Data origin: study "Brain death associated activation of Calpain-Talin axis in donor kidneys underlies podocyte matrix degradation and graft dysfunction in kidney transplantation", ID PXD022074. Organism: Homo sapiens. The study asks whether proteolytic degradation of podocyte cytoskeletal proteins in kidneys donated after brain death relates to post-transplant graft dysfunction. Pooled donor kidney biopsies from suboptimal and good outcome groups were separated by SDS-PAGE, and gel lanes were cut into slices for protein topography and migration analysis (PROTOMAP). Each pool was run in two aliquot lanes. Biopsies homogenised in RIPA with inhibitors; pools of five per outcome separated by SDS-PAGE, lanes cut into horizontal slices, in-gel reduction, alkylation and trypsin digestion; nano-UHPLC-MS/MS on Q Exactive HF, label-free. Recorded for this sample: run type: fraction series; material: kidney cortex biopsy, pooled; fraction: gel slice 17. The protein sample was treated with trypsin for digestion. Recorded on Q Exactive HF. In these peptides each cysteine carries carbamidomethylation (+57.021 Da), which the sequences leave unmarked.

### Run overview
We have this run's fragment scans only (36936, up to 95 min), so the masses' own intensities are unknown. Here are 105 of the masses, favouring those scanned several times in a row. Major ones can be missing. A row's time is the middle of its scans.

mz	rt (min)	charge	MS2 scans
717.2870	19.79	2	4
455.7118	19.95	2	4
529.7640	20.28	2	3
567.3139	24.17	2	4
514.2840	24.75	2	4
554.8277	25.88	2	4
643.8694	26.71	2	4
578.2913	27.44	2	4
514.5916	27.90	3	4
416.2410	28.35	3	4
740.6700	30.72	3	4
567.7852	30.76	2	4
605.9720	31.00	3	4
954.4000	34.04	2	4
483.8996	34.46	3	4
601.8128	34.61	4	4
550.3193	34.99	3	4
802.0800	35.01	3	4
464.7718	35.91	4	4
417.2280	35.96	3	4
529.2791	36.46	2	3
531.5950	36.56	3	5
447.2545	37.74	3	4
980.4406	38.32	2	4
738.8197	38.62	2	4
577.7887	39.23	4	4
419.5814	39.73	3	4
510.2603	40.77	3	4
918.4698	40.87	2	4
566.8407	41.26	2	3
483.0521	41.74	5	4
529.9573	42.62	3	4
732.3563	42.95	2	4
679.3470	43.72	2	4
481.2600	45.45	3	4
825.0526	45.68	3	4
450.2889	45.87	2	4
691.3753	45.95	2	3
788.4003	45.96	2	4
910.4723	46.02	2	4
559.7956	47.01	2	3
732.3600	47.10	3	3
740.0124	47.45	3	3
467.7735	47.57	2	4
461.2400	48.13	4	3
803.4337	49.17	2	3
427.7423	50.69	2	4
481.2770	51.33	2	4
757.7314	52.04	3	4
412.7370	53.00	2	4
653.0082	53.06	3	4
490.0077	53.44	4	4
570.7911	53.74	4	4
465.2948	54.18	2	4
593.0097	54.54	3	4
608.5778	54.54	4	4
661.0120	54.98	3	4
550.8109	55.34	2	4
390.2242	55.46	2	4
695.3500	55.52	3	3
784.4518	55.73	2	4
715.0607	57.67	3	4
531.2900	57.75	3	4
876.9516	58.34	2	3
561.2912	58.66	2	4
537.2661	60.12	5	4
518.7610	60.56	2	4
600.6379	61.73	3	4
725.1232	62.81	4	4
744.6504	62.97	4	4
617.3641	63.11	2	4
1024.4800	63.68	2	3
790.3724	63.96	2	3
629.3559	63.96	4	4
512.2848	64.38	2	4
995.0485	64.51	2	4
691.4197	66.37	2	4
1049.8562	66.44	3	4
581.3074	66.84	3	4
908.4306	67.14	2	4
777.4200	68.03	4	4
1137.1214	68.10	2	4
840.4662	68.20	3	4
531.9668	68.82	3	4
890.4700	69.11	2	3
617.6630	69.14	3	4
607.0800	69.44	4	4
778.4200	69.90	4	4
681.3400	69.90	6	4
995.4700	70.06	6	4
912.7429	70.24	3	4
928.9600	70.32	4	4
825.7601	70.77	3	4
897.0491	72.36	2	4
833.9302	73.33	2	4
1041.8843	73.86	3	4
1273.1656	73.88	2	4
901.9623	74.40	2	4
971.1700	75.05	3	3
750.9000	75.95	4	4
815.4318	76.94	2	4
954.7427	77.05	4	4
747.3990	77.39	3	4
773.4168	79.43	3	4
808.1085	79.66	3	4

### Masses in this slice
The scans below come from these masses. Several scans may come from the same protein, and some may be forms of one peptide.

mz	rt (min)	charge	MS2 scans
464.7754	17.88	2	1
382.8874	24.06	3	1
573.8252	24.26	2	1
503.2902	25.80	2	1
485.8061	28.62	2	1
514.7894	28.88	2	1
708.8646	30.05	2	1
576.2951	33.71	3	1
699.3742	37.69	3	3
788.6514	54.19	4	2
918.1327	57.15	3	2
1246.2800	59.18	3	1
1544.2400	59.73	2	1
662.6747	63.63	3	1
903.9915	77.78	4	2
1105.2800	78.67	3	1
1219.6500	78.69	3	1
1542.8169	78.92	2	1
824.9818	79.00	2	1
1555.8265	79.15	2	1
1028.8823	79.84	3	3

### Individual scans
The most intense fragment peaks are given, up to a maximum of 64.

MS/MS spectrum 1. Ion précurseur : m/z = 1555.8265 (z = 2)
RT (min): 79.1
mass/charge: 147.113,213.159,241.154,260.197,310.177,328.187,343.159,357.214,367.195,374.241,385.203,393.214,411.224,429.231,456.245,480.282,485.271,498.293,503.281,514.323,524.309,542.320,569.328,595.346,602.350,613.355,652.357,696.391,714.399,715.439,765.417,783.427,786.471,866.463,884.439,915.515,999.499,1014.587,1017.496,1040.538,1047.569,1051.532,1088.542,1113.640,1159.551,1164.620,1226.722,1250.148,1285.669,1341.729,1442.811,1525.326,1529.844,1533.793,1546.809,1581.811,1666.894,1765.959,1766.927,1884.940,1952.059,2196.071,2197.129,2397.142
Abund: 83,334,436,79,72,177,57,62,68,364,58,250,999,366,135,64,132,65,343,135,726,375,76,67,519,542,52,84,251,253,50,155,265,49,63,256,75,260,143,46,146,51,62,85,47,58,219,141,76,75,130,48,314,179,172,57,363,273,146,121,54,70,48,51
Suggested sequence: (+26.02)-TLSTIATSTDAASVVHSTDLVVEAIVENLK
Reliability: good, 90%
Protein: Hydroxyacyl-coenzyme A dehydrogenase, mitochondrial (HADH, Q16836)
Annotation:
y1+: 147.11
a2+: 213.16
b2+: 241.15
y2+: 260.20
b3-H2O+: 310.18
b3+: 328.19
int. VEN: 343.16
y3-NH3+: 357.21
y3+: 374.24
b4-H2O+: 411.22
b4+: 429.23
int. IVEN: 456.25
y4-H2O+: 485.27
y4+: 503.28
a5+: 514.32
b5-H2O+: 524.31
b5+: 542.32
b6-H2O+: 595.35
y5+: 602.35
b6+: 613.36
b7-H2O+: 696.39
b7+: 714.40
y6+: 715.44
b8-H2O+: 783.43
y7+: 786.47
y8+: 915.52
b20++: 999.50
y9+: 1014.59
b10+: 1017.50
y20++: 1047.57
b11+: 1088.54
y10+: 1113.64
y11+: 1226.72
y26++: 1341.73
y13+: 1442.81
y14+: 1529.84
parent-H2O++: 1546.81
b16+: 1581.81
y15+: 1666.89
y16+: 1765.96
b19+: 1884.94
y18+: 1952.06

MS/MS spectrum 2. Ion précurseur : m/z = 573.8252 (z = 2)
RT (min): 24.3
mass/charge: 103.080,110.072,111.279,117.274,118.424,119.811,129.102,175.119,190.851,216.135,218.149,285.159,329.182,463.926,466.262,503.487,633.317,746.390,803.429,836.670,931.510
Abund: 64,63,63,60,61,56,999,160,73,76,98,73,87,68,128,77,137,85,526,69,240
Suggested sequence: SKKGIEESLR
Reliability: firm, 99%
Protein: Hydroxyacyl-coenzyme A dehydrogenase, mitochondrial (HADH, Q16836)
Annotation:
y1+: 175.12
b2+: 216.14
y8++: 466.26
y5+: 633.32
y6+: 746.39
y7+: 803.43
y8+: 931.51

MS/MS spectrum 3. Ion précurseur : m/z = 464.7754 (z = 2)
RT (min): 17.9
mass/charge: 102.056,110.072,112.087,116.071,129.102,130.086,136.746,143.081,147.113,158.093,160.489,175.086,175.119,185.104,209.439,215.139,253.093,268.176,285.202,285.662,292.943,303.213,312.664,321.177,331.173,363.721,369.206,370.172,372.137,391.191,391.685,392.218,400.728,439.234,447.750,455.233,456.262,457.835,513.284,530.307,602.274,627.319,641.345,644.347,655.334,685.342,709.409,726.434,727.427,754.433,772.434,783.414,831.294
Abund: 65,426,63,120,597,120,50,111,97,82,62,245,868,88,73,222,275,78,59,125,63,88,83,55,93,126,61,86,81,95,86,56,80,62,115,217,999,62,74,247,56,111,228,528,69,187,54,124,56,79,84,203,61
Suggested sequence: KRNNQIR
Reliability: firm, 99%
Protein: Small ribosomal subunit protein eS1 (RPS3A, P61247)
Annotation:
imm. R-NH3: 112.09
y1-NH3+: 158.09
y1+: 175.12
b2-NH3+: 268.18
b2+: 285.20
b5-NH3++: 312.66
b5++: 321.18
b6-NH3++: 369.21
y6-NH3++: 392.22
y6++: 400.73
parent-NH3++: 456.26
b4+: 513.28
y4+: 530.31
y5-NH3+: 627.32
b5+: 641.35
y5+: 644.35
a6+: 726.43
b6+: 754.43
y6-NH3+: 783.41

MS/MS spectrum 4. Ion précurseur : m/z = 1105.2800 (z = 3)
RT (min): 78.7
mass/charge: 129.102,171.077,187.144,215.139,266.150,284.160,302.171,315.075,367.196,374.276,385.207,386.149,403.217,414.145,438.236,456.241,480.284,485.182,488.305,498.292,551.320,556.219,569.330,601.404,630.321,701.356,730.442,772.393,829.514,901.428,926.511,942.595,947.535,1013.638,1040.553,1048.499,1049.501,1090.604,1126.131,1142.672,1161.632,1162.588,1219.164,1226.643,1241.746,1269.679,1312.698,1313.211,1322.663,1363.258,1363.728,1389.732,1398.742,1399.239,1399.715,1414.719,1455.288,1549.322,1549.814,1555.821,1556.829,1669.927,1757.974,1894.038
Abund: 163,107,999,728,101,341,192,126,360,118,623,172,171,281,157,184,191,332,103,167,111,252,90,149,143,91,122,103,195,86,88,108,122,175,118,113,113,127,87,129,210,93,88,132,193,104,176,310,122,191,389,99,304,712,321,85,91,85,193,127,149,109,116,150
Suggested sequence: TLSTIATSTDAASVVHSTDLVVEAIVENLKVK with an M+2 precursor
Reliability: firm, 99%
Protein: Hydroxyacyl-coenzyme A dehydrogenase, mitochondrial (HADH, Q16836)
Annotation:
y1-H2O+: 129.10
a2+: 187.14
b2+: 215.14
b3-H2O+: 284.16
b3+: 302.17
y3+: 374.28
b4-H2O+: 385.21
b4+: 403.22
int. IVEN: 456.24
b5-H2O+: 498.29
b6-H2O+: 569.33
y5+: 601.40
y6+: 730.44
y7+: 829.51
y8+: 942.60
y17++: 947.54
y9+: 1013.64
y10+: 1142.67
y11+: 1241.75
y25++: 1312.70
y26++: 1363.26
y27-H2O++: 1389.73
y27++: 1398.74
y27++ iso1: 1399.24
y28++: 1455.29
y30++: 1549.32
y30++ iso1: 1549.81
b16+: 1555.82
b16+ iso1: 1556.83
y17+: 1894.04

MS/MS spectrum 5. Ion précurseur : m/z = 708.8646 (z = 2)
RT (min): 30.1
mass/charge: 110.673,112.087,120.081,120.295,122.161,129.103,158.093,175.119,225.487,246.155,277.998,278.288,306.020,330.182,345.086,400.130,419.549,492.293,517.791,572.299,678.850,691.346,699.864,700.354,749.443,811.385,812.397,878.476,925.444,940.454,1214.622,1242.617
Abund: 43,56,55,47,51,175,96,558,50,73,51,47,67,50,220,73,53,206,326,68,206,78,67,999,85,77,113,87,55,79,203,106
Suggested sequence: (-17.03)-QAAEREKEFVAR
Reliability: firm, 99%
Protein: Syntaxin-7 (STX7, O15400)
Annotation:
imm. R-NH3: 112.09
imm. F: 120.08
y1-NH3+: 158.09
y1+: 175.12
y2+: 246.16
y4+: 492.29
y8++: 517.79
parent-H2O++: 699.86
parent-NH3++: 700.35
y6+: 749.44
y7+: 878.48
b8+: 925.44
a11+: 1214.62
b11+: 1242.62

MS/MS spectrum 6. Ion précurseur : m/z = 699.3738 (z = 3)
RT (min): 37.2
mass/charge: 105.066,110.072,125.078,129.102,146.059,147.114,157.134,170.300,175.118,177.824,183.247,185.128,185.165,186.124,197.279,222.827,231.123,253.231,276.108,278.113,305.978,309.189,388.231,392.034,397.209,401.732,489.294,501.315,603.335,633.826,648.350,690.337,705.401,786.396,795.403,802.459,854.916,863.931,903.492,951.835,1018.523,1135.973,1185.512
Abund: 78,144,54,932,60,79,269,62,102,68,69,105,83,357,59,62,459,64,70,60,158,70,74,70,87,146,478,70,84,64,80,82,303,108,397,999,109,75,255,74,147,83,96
Suggested sequence: ALGKHPVSCKDTPGFIVNR
Reliability: firm, 99%
Protein: Hydroxyacyl-coenzyme A dehydrogenase, mitochondrial (HADH, Q16836)
Annotation:
imm. H: 110.07
a2+: 157.13
y1+: 175.12
b2+: 185.13
int. GK: 186.12
y3+: 388.23
y7++: 401.73
b5-H2O+: 489.29
y4+: 501.32
y6+: 705.40
y14-H2O++: 786.40
y14++: 795.40
y7+: 802.46
y15++: 863.93
y8+: 903.49
y9+: 1018.52

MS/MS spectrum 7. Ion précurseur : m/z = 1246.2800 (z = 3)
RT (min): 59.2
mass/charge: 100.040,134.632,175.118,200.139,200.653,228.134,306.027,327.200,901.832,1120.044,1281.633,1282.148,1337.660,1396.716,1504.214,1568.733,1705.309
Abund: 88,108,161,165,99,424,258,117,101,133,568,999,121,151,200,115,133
Suggested sequence: NLVSWESQTQPQVQ(+0.98)VQDEEITEDDLRLIHER with an M+1 precursor
Reliability: speculative, 25%
Could also be: NLVSWESQTQPQVQVQ(+0.98)DEEITEDDLRLIHER with an M+1 precursor [speculative, 25%]; NLVSWESQTQ(+0.98)PQVQVQDEEITEDDLRLIHER with an M+1 precursor [speculative, 20%]; NLVSWESQ(+0.98)TQPQVQVQDEEITEDDLRLIHER with an M+1 precursor [speculative, 15%]
Protein: Syntaxin-7 (STX7, O15400)
Annotation (best match):
y1+: 175.12
a2+: 200.14
b2+: 228.13
b3+: 327.20
y18++: 1120.04
y21++: 1282.15
y22-NH3++: 1337.66
y11+: 1396.72
y25++: 1504.21
y26++: 1568.73
y28++: 1705.31

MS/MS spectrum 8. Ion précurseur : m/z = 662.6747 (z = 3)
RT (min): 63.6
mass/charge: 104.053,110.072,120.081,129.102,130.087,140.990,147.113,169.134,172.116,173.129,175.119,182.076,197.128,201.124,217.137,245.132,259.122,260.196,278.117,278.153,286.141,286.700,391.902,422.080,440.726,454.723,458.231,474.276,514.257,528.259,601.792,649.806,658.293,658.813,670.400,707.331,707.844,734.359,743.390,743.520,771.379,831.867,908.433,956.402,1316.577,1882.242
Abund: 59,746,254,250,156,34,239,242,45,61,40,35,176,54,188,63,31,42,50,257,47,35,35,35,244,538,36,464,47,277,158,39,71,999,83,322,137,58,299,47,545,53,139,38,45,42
Suggested sequence: (-17.03)-QDRFAGLHFFNPVPVMK
Reliability: firm, 99%
Protein: Hydroxyacyl-coenzyme A dehydrogenase, mitochondrial (HADH, Q16836)
Annotation:
imm. M: 104.05
imm. H: 110.07
imm. F: 120.08
y1-H2O+: 129.10
y1-NH3+: 130.09
y1+: 147.11
int. PV-CO: 169.13
int. PV: 197.13
y2+: 278.15
b8++: 454.72
y4+: 474.28
b9++: 528.26
b10++: 601.79
b11-H2O++: 649.81
b6+: 658.29
b11++: 658.81
y6+: 670.40
b7+: 771.38
b8+: 908.43

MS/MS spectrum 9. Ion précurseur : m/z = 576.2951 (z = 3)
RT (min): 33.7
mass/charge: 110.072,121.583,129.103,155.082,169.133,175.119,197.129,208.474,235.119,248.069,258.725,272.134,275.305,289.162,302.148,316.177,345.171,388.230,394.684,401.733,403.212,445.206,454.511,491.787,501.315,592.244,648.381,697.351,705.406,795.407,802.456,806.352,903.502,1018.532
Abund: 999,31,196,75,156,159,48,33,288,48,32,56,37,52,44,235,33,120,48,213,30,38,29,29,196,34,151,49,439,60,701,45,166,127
Relative to scan 6, the neutral mass is about 369.24 Da lighter. Shared peaks include that scan's y3+, y4+, y6+, y7+, y7++, y8+, y9+ and y14++.
Suggested sequence: HPVSCKDTPGFIVNR
Reliability: firm, 99%
Protein: Hydroxyacyl-coenzyme A dehydrogenase, mitochondrial (HADH, Q16836)
Annotation:
imm. H: 110.07
int. PG: 155.08
int. PV-CO: 169.13
y1+: 175.12
int. PV: 197.13
b2+: 235.12
int. SC: 248.07
y2-NH3+: 272.13
y2+: 289.16
int. PGF: 302.15
b3-H2O+: 316.18
y3+: 388.23
y7++: 401.73
b4-H2O+: 403.21
y4+: 501.32
y5+: 648.38
y12++: 697.35
y6+: 705.41
y14++: 795.41
y7+: 802.46
y8+: 903.50
y9+: 1018.53

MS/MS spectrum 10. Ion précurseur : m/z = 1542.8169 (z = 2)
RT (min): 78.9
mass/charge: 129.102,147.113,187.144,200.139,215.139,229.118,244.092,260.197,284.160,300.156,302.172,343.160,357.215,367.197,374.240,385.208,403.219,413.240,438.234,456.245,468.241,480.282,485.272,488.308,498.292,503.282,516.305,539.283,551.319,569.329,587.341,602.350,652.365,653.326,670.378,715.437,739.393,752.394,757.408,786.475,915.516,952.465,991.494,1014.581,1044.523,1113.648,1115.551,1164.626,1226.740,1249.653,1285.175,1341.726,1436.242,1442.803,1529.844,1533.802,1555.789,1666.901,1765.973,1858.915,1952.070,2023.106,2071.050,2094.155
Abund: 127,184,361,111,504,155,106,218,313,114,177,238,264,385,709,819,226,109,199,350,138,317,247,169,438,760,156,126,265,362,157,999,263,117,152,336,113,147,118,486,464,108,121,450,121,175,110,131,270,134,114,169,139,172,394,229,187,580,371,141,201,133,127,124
Against scan 1, the neutral mass is about 26.02 Da lighter. Shared peaks include that scan's y10+, y11+, y13+, y14+, y15+, y16+, y18+ and y26++. Moved by the same mass: scan 1's b2+ to 215.14, b3+ to 302.17, b4+ to 403.22, b5+ to 516.31, b6+ to 587.34.
Suggested sequence: TLSTIATSTDAASVVHSTDLVVEAIVENLK
Reliability: firm, 99%
Protein: Hydroxyacyl-coenzyme A dehydrogenase, mitochondrial (HADH, Q16836)
Annotation:
y1-H2O+: 129.10
y1+: 147.11
a2+: 187.14
b2+: 215.14
int. DL: 229.12
int. EN: 244.09
y2+: 260.20
b3-H2O+: 284.16
int. VEA: 300.16
b3+: 302.17
int. VEN: 343.16
y3-NH3+: 357.22
y3+: 374.24
b4-H2O+: 385.21
b4+: 403.22
int. VEAI: 413.24
int. IVEN: 456.25
y4-H2O+: 485.27
a5+: 488.31
b5-H2O+: 498.29
y4+: 503.28
b5+: 516.31
b6-H2O+: 569.33
b6+: 587.34
y5+: 602.35
b7-H2O+: 670.38
y6+: 715.44
b8-H2O+: 757.41
y7+: 786.48
y8+: 915.52
b10+: 991.49
y9+: 1014.58
b11-H2O+: 1044.52
y10+: 1113.65
b12-H2O+: 1115.55
y11+: 1226.74
y24++: 1249.65
y25++: 1285.18
y26++: 1341.73
y13+: 1442.80
y14+: 1529.84
parent-H2O++: 1533.80
b16+: 1555.79
y15+: 1666.90
y16+: 1765.97
b19+: 1858.92
y18+: 1952.07
y19+: 2023.11
b21+: 2071.05
y20+: 2094.16

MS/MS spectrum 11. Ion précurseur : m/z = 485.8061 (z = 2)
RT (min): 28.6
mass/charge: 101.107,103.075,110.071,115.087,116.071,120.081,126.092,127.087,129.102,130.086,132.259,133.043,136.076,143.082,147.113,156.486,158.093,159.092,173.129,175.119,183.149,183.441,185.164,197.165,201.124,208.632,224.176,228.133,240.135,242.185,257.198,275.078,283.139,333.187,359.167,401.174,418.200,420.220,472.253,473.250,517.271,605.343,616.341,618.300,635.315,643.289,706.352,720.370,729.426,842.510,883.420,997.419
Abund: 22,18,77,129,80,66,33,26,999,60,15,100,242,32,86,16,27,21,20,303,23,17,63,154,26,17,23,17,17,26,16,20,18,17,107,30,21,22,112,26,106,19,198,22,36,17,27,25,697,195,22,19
Suggested sequence: KILVVQDR
Reliability: firm, 99%
Protein: Nucleoside diphosphate-linked moiety X motif 6 (NUDT6, P53370)
Annotation:
a1+: 101.11
y1-NH3+: 158.09
y1+: 175.12
b2-H2O+: 224.18
b2+: 242.19
y3-NH3+: 401.17
y3+: 418.20
y4+: 517.27
y5+: 616.34
y6+: 729.43
y7+: 842.51

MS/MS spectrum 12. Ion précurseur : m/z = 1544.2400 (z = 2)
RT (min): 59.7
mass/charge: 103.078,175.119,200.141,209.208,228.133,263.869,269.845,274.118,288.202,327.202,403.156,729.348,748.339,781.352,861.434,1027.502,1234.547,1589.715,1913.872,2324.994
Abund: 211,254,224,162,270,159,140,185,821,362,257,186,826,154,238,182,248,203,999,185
Suggested sequence: NLVSWESQTQPQVQVQDEEITEDDLR with an M+1 precursor
Reliability: good, 85%
Protein: Syntaxin-7 (STX7, O15400)
Annotation:
y1+: 175.12
a2+: 200.14
b2+: 228.13
int. SW: 274.12
y2+: 288.20
b3+: 327.20
b6+: 729.35
y6+: 748.34
y7+: 861.43
b9-H2O+: 1027.50
y10+: 1234.55
y13+: 1589.72
y16+: 1913.87

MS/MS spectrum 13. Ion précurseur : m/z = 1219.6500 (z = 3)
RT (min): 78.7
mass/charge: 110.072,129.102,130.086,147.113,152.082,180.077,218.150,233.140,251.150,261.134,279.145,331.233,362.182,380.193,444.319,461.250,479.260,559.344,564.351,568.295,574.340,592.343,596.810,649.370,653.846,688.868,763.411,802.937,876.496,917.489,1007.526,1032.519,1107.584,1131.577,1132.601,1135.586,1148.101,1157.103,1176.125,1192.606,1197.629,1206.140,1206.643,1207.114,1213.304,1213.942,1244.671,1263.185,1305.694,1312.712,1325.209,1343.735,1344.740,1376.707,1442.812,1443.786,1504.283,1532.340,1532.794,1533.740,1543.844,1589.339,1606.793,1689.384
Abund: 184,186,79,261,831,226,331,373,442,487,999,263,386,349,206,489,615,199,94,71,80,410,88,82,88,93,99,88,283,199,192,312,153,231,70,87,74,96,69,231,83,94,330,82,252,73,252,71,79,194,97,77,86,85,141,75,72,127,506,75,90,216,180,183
Suggested sequence: none found

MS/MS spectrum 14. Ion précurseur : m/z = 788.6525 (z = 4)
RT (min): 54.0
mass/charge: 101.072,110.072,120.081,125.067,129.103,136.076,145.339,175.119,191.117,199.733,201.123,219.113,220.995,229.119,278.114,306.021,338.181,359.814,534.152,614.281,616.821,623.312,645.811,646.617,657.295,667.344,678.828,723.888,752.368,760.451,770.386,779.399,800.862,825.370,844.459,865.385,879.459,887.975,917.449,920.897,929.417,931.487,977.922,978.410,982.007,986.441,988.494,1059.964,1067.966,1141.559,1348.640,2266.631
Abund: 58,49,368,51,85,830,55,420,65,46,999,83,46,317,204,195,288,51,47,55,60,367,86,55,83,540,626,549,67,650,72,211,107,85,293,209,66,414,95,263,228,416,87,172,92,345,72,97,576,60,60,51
Suggested sequence: FAAEHTIFASNTSSLQITSIANATTRQDR
Reliability: firm, 99%
Protein: Hydroxyacyl-coenzyme A dehydrogenase, mitochondrial (HADH, Q16836)
Annotation:
imm. Q: 101.07
imm. H: 110.07
imm. F: 120.08
y1+: 175.12
a2+: 191.12
b2+: 219.11
y5++: 338.18
y11++: 616.82
b12++: 645.81
b6+: 657.30
y12++: 667.34
y13++: 723.89
b7-H2O+: 752.37
b7+: 770.39
y14-NH3++: 779.40
y15++: 844.46
y16-NH3++: 879.46
y16++: 887.98
b8+: 917.45
y17++: 931.49
y18++: 982.01
b9+: 988.49

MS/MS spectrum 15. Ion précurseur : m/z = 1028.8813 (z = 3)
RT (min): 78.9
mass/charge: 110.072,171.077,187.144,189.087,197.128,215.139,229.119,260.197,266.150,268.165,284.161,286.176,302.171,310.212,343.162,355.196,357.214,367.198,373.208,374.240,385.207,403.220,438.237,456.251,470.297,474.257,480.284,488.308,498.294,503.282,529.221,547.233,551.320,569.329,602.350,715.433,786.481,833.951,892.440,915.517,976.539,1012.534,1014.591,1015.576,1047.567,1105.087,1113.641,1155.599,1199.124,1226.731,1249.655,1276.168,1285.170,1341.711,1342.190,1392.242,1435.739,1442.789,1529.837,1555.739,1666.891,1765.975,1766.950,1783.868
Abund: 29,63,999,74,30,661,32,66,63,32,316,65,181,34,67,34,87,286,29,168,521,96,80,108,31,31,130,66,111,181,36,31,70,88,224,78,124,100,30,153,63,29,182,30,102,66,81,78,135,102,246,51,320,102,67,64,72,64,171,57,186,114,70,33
The same neutral mass as scan 10, in a different charge state and at about the same time. The peaks in common include scan 10's y11+, y13+, y14+, y15+, y16+, y24++, y25++ and y26++.
Suggested sequence: TLSTIATSTDAASVVHSTDLVVEAIVENLK
Reliability: firm, 99%
Protein: Hydroxyacyl-coenzyme A dehydrogenase, mitochondrial (HADH, Q16836)
Annotation:
imm. H: 110.07
int. ST-H2O: 171.08
a2+: 187.14
int. ST: 189.09
b2-H2O+: 197.13
b2+: 215.14
int. DL: 229.12
y2+: 260.20
int. TIA-H2O: 268.17
b3-H2O+: 284.16
int. TIA: 286.18
b3+: 302.17
int. VEN: 343.16
y3-NH3+: 357.21
int. STIA: 373.21
y3+: 374.24
b4-H2O+: 385.21
b4+: 403.22
b5-H2O+: 498.29
y4+: 503.28
b6-H2O+: 569.33
y5+: 602.35
y6+: 715.43
y7+: 786.48
y15++: 833.95
y8+: 915.52
y18++: 976.54
y9+: 1014.59
y20++: 1047.57
y21++: 1105.09
y10+: 1113.64
y22++: 1155.60
y23++: 1199.12
y11+: 1226.73
y24++: 1249.66
y25-H2O++: 1276.17
y25++: 1285.17
y26++: 1341.71
y27++: 1392.24
y28++: 1435.74
y13+: 1442.79
y14+: 1529.84
y15+: 1666.89
y16+: 1765.98

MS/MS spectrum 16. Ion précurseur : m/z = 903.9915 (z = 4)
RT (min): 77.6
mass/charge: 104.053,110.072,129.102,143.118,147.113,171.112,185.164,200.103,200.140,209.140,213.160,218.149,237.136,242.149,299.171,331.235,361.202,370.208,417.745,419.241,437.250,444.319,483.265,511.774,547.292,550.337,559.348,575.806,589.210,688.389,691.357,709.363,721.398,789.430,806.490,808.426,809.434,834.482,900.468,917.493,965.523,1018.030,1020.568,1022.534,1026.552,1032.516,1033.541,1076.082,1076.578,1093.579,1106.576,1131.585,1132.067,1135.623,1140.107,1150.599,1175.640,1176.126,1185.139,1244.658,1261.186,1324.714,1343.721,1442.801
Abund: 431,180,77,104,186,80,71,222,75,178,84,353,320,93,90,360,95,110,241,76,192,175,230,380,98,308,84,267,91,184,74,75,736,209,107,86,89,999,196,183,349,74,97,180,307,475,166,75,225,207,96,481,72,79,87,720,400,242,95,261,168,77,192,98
Suggested sequence: HVTVIGGGLMGAGIAQVAAATGHTVVLVDQTEDILAK
Reliability: firm, 99%
Protein: Hydroxyacyl-coenzyme A dehydrogenase, mitochondrial (HADH, Q16836)
Annotation:
imm. M: 104.05
imm. H: 110.07
y1-H2O+: 129.10
int. IG-CO: 143.12
y1+: 147.11
int. IG: 171.11
int. VI-CO: 185.16
int. AQ: 200.10
y2-H2O+: 200.14
a2+: 209.14
int. VI: 213.16
y2+: 218.15
b2+: 237.14
int. AGI: 242.15
int. AQV: 299.17
y3+: 331.24
b8++: 361.20
int. GIAQ: 370.21
b9++: 417.75
b4-H2O+: 419.24
b4+: 437.25
y4+: 444.32
b10++: 483.27
b11++: 511.77
b12++: 547.29
b5+: 550.34
y5+: 559.35
b13++: 575.81
y6+: 688.39
b8+: 721.40
y7+: 789.43
a9+: 806.49
b18-NH3++: 808.43
b9+: 834.48
y8-NH3+: 900.47
y8+: 917.49
b10+: 965.52
y20-NH3++: 1018.03
b11+: 1022.53
y20++: 1026.55
y9+: 1032.52
y21++: 1076.08
b12+: 1093.58
y10+: 1131.59
b25++: 1135.62
y22++: 1140.11
b13+: 1150.60
y23++: 1175.64
b26-H2O++: 1176.13
b26++: 1185.14
y11+: 1244.66
y27++: 1324.71
y12+: 1343.72
y13+: 1442.80

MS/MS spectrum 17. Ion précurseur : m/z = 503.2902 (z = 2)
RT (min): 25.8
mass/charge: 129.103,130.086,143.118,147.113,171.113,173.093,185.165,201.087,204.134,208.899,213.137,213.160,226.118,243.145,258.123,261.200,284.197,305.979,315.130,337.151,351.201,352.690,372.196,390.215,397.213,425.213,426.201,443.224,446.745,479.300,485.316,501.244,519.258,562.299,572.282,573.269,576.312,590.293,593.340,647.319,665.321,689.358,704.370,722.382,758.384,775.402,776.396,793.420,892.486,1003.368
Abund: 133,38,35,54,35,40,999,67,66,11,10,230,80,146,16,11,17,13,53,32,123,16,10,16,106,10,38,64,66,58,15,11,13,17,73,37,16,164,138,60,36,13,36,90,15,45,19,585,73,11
Suggested sequence: LVAENKFGK
Reliability: firm, 99%
Protein: Hydroxyacyl-coenzyme A dehydrogenase, mitochondrial (HADH, Q16836)
Annotation:
y1-H2O+: 129.10
y1-NH3+: 130.09
int. VA-CO: 143.12
y1+: 147.11
int. VA: 171.11
int. AE-CO: 173.09
a2+: 185.17
int. AE: 201.09
y2+: 204.13
b2+: 213.16
int. NK: 243.15
b3+: 284.20
int. AEN: 315.13
y3+: 351.20
y6-H2O++: 352.69
int. NKF: 390.22
y7++: 397.21
int. AENK: 443.22
y8++: 446.75
y4+: 479.30
int. ENKF: 519.26
y5-NH3+: 576.31
y5+: 593.34
y6-H2O+: 704.37
y6+: 722.38
y7-H2O+: 775.40
y7-NH3+: 776.40
y7+: 793.42
y8+: 892.49

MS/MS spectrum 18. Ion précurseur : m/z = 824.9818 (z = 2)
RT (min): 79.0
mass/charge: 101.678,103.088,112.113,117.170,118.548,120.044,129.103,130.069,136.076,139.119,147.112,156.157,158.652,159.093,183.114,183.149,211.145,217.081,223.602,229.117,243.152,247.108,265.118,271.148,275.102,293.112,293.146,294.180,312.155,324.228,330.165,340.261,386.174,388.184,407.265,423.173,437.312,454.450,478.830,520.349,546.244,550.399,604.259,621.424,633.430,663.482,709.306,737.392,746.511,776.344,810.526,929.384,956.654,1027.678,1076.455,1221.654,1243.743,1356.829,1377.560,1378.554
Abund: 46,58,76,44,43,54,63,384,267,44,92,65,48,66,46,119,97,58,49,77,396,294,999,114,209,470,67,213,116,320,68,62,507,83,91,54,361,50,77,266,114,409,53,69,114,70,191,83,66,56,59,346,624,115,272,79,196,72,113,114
Suggested sequence: EYLDTAPILILIFK
Reliability: firm, 99%
Protein: Iodotyrosine deiodinase 1 (IYD, Q6PHW0)
Annotation:
y1-H2O+: 129.10
imm. Y: 136.08
y1+: 147.11
int. PI-CO: 183.15
int. PI: 211.15
int. DT: 217.08
int. LD: 229.12
a2+: 265.12
b2-H2O+: 275.10
b2+: 293.11
y2+: 294.18
int. LDT-H2O: 312.16
int. PIL: 324.23
int. LDT: 330.17
int. ILI: 340.26
b3-H2O+: 388.18
y3+: 407.27
int. PILI: 437.31
y8++: 478.83
y4+: 520.35
b5-H2O+: 604.26
y5+: 633.43
int. PILILI: 663.48
y6+: 746.51
y8+: 956.65
y9+: 1027.68
y11+: 1243.74
y12+: 1356.83

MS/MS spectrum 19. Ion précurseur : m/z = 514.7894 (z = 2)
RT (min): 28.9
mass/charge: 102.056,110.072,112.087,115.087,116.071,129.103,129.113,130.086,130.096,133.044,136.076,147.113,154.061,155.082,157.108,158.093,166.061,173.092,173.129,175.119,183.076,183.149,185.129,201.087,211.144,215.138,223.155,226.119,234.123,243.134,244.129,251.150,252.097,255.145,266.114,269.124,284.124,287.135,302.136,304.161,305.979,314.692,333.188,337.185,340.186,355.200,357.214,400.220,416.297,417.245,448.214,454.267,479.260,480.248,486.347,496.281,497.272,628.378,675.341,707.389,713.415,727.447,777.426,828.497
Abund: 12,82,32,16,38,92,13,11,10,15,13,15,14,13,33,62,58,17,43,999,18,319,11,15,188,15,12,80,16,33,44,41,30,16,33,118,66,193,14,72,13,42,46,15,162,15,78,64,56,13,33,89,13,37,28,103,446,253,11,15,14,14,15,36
Suggested sequence: EATVPDLKR
Reliability: firm, 98%
Protein: Iodotyrosine deiodinase 1 (IYD, Q6PHW0)
Annotation:
a1+: 102.06
imm. R-NH3: 112.09
imm. R: 129.11
y1-H2O+: 157.11
y1-NH3+: 158.09
a2+: 173.09
y1+: 175.12
b2-H2O+: 183.08
b2+: 201.09
b3-H2O+: 284.12
b3+: 302.14
y5++: 314.69
int. DLK: 357.21
y3+: 416.30
int. PDLK: 454.27
b5-H2O+: 480.25
y5+: 628.38
y6+: 727.45
y7+: 828.50

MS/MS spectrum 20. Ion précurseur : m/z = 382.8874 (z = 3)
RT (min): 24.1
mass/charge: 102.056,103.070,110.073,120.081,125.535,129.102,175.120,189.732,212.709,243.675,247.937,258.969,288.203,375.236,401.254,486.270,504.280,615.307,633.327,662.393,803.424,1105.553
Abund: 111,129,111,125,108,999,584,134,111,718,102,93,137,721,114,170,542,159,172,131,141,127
The same neutral mass as scan 2, at another charge and at about the same time. The peaks in common include that scan's y1+, y5+ and y7+.
Suggested sequence: SKKGIEESLR
Reliability: firm, 98%
Protein: Hydroxyacyl-coenzyme A dehydrogenase, mitochondrial (HADH, Q16836)
Annotation:
imm. E: 102.06
y1+: 175.12
y2+: 288.20
y3+: 375.24
b4+: 401.25
y4-H2O+: 486.27
y4+: 504.28
y5-H2O+: 615.31
y5+: 633.33
y7+: 803.42

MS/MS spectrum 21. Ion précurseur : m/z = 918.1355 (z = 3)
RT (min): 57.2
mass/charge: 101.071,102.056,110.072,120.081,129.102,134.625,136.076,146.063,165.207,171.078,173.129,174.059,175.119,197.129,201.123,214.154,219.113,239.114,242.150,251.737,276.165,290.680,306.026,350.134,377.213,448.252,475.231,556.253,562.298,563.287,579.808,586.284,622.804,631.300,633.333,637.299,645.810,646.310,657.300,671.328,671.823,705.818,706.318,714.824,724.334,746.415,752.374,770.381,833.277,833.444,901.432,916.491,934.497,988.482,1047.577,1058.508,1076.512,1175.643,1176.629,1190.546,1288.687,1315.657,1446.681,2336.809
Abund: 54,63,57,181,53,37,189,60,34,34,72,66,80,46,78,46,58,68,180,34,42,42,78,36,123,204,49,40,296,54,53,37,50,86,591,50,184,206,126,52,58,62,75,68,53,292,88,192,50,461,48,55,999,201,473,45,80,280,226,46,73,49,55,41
Compared with scan 14, this peptide measures about 399.20 Da lighter. Shared peaks include that scan's b2+, b6+, b7+, b9+, b12++ and y1+.
Suggested sequence: FAAEHTIFASNTSSLQITSIANATTR
Reliability: firm, 99%
Protein: Hydroxyacyl-coenzyme A dehydrogenase, mitochondrial (HADH, Q16836)
Annotation:
imm. Q: 101.07
imm. E: 102.06
imm. H: 110.07
imm. F: 120.08
int. SL-CO: 173.13
y1+: 175.12
int. SL: 201.12
int. LQ-CO: 214.15
b2+: 219.11
int. HT: 239.11
int. LQ: 242.15
y2+: 276.17
y3+: 377.21
y4+: 448.25
b5+: 556.25
y5+: 562.30
y11-NH3++: 579.81
b11-H2O++: 586.28
y6+: 633.33
b12-NH3++: 637.30
b12++: 645.81
b12++ iso1: 646.31
b6+: 657.30
b14-NH3++: 724.33
y7+: 746.42
b7-H2O+: 752.37
b7+: 770.38
y8+: 833.44
b17-NH3++: 901.43
y9-H2O+: 916.49
y9+: 934.50
b9+: 988.48
y10+: 1047.58
y11+: 1175.64
b14-H2O+: 1446.68

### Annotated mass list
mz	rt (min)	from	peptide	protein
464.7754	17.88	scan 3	KRNNQIR	RPS3A
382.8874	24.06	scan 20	SKKGIEESLR	HADH
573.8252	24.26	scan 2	SKKGIEESLR	HADH
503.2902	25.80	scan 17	LVAENKFGK	HADH
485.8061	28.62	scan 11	KILVVQDR	NUDT6
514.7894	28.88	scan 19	EATVPDLKR	IYD
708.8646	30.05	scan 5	(-17.03)-QAAEREKEFVAR	STX7
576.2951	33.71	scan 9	HPVSCKDTPGFIVNR	HADH
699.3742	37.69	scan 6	ALGKHPVSCKDTPGFIVNR	HADH
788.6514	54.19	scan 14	FAAEHTIFASNTSSLQITSIANATTRQDR	HADH
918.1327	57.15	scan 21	FAAEHTIFASNTSSLQITSIANATTR	HADH
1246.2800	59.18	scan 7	NLVSWESQTQPQVQ(+0.98)VQDEEITEDDLRLIHER with an M+1 precursor (uncertain)	STX7
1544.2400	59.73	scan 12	NLVSWESQTQPQVQVQDEEITEDDLR with an M+1 precursor	STX7
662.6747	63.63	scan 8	(-17.03)-QDRFAGLHFFNPVPVMK	HADH
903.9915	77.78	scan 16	HVTVIGGGLMGAGIAQVAAATGHTVVLVDQTEDILAK	HADH
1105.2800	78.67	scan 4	TLSTIATSTDAASVVHSTDLVVEAIVENLKVK with an M+2 precursor	HADH
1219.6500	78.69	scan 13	unknown	-
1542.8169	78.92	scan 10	TLSTIATSTDAASVVHSTDLVVEAIVENLK	HADH
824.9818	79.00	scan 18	EYLDTAPILILIFK	IYD
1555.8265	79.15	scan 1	(+26.02)-TLSTIATSTDAASVVHSTDLVVEAIVENLK	HADH
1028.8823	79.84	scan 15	TLSTIATSTDAASVVHSTDLVVEAIVENLK	HADH

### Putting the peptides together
- Scans 1, 2, 4, 6, 8, 9, 10, 14, 15, 16, 17, 20 and 21: 10 peptides of Hydroxyacyl-coenzyme A dehydrogenase, mitochondrial (HADH, Q16836). These scans cover residues 29-75, 96-127, 137-179, 203-221 and 296-304 of its 314 residues.
- Scans 5, 7 and 12: 3 peptides of Syntaxin-7 (STX7, O15400). These scans cover residues 110-121 and 141-171 of its 261 residues.
- Scans 18 and 19: 2 peptides of Iodotyrosine deiodinase 1 (IYD, Q6PHW0). These scans cover residues 183-196 and 271-279 of its 289 residues.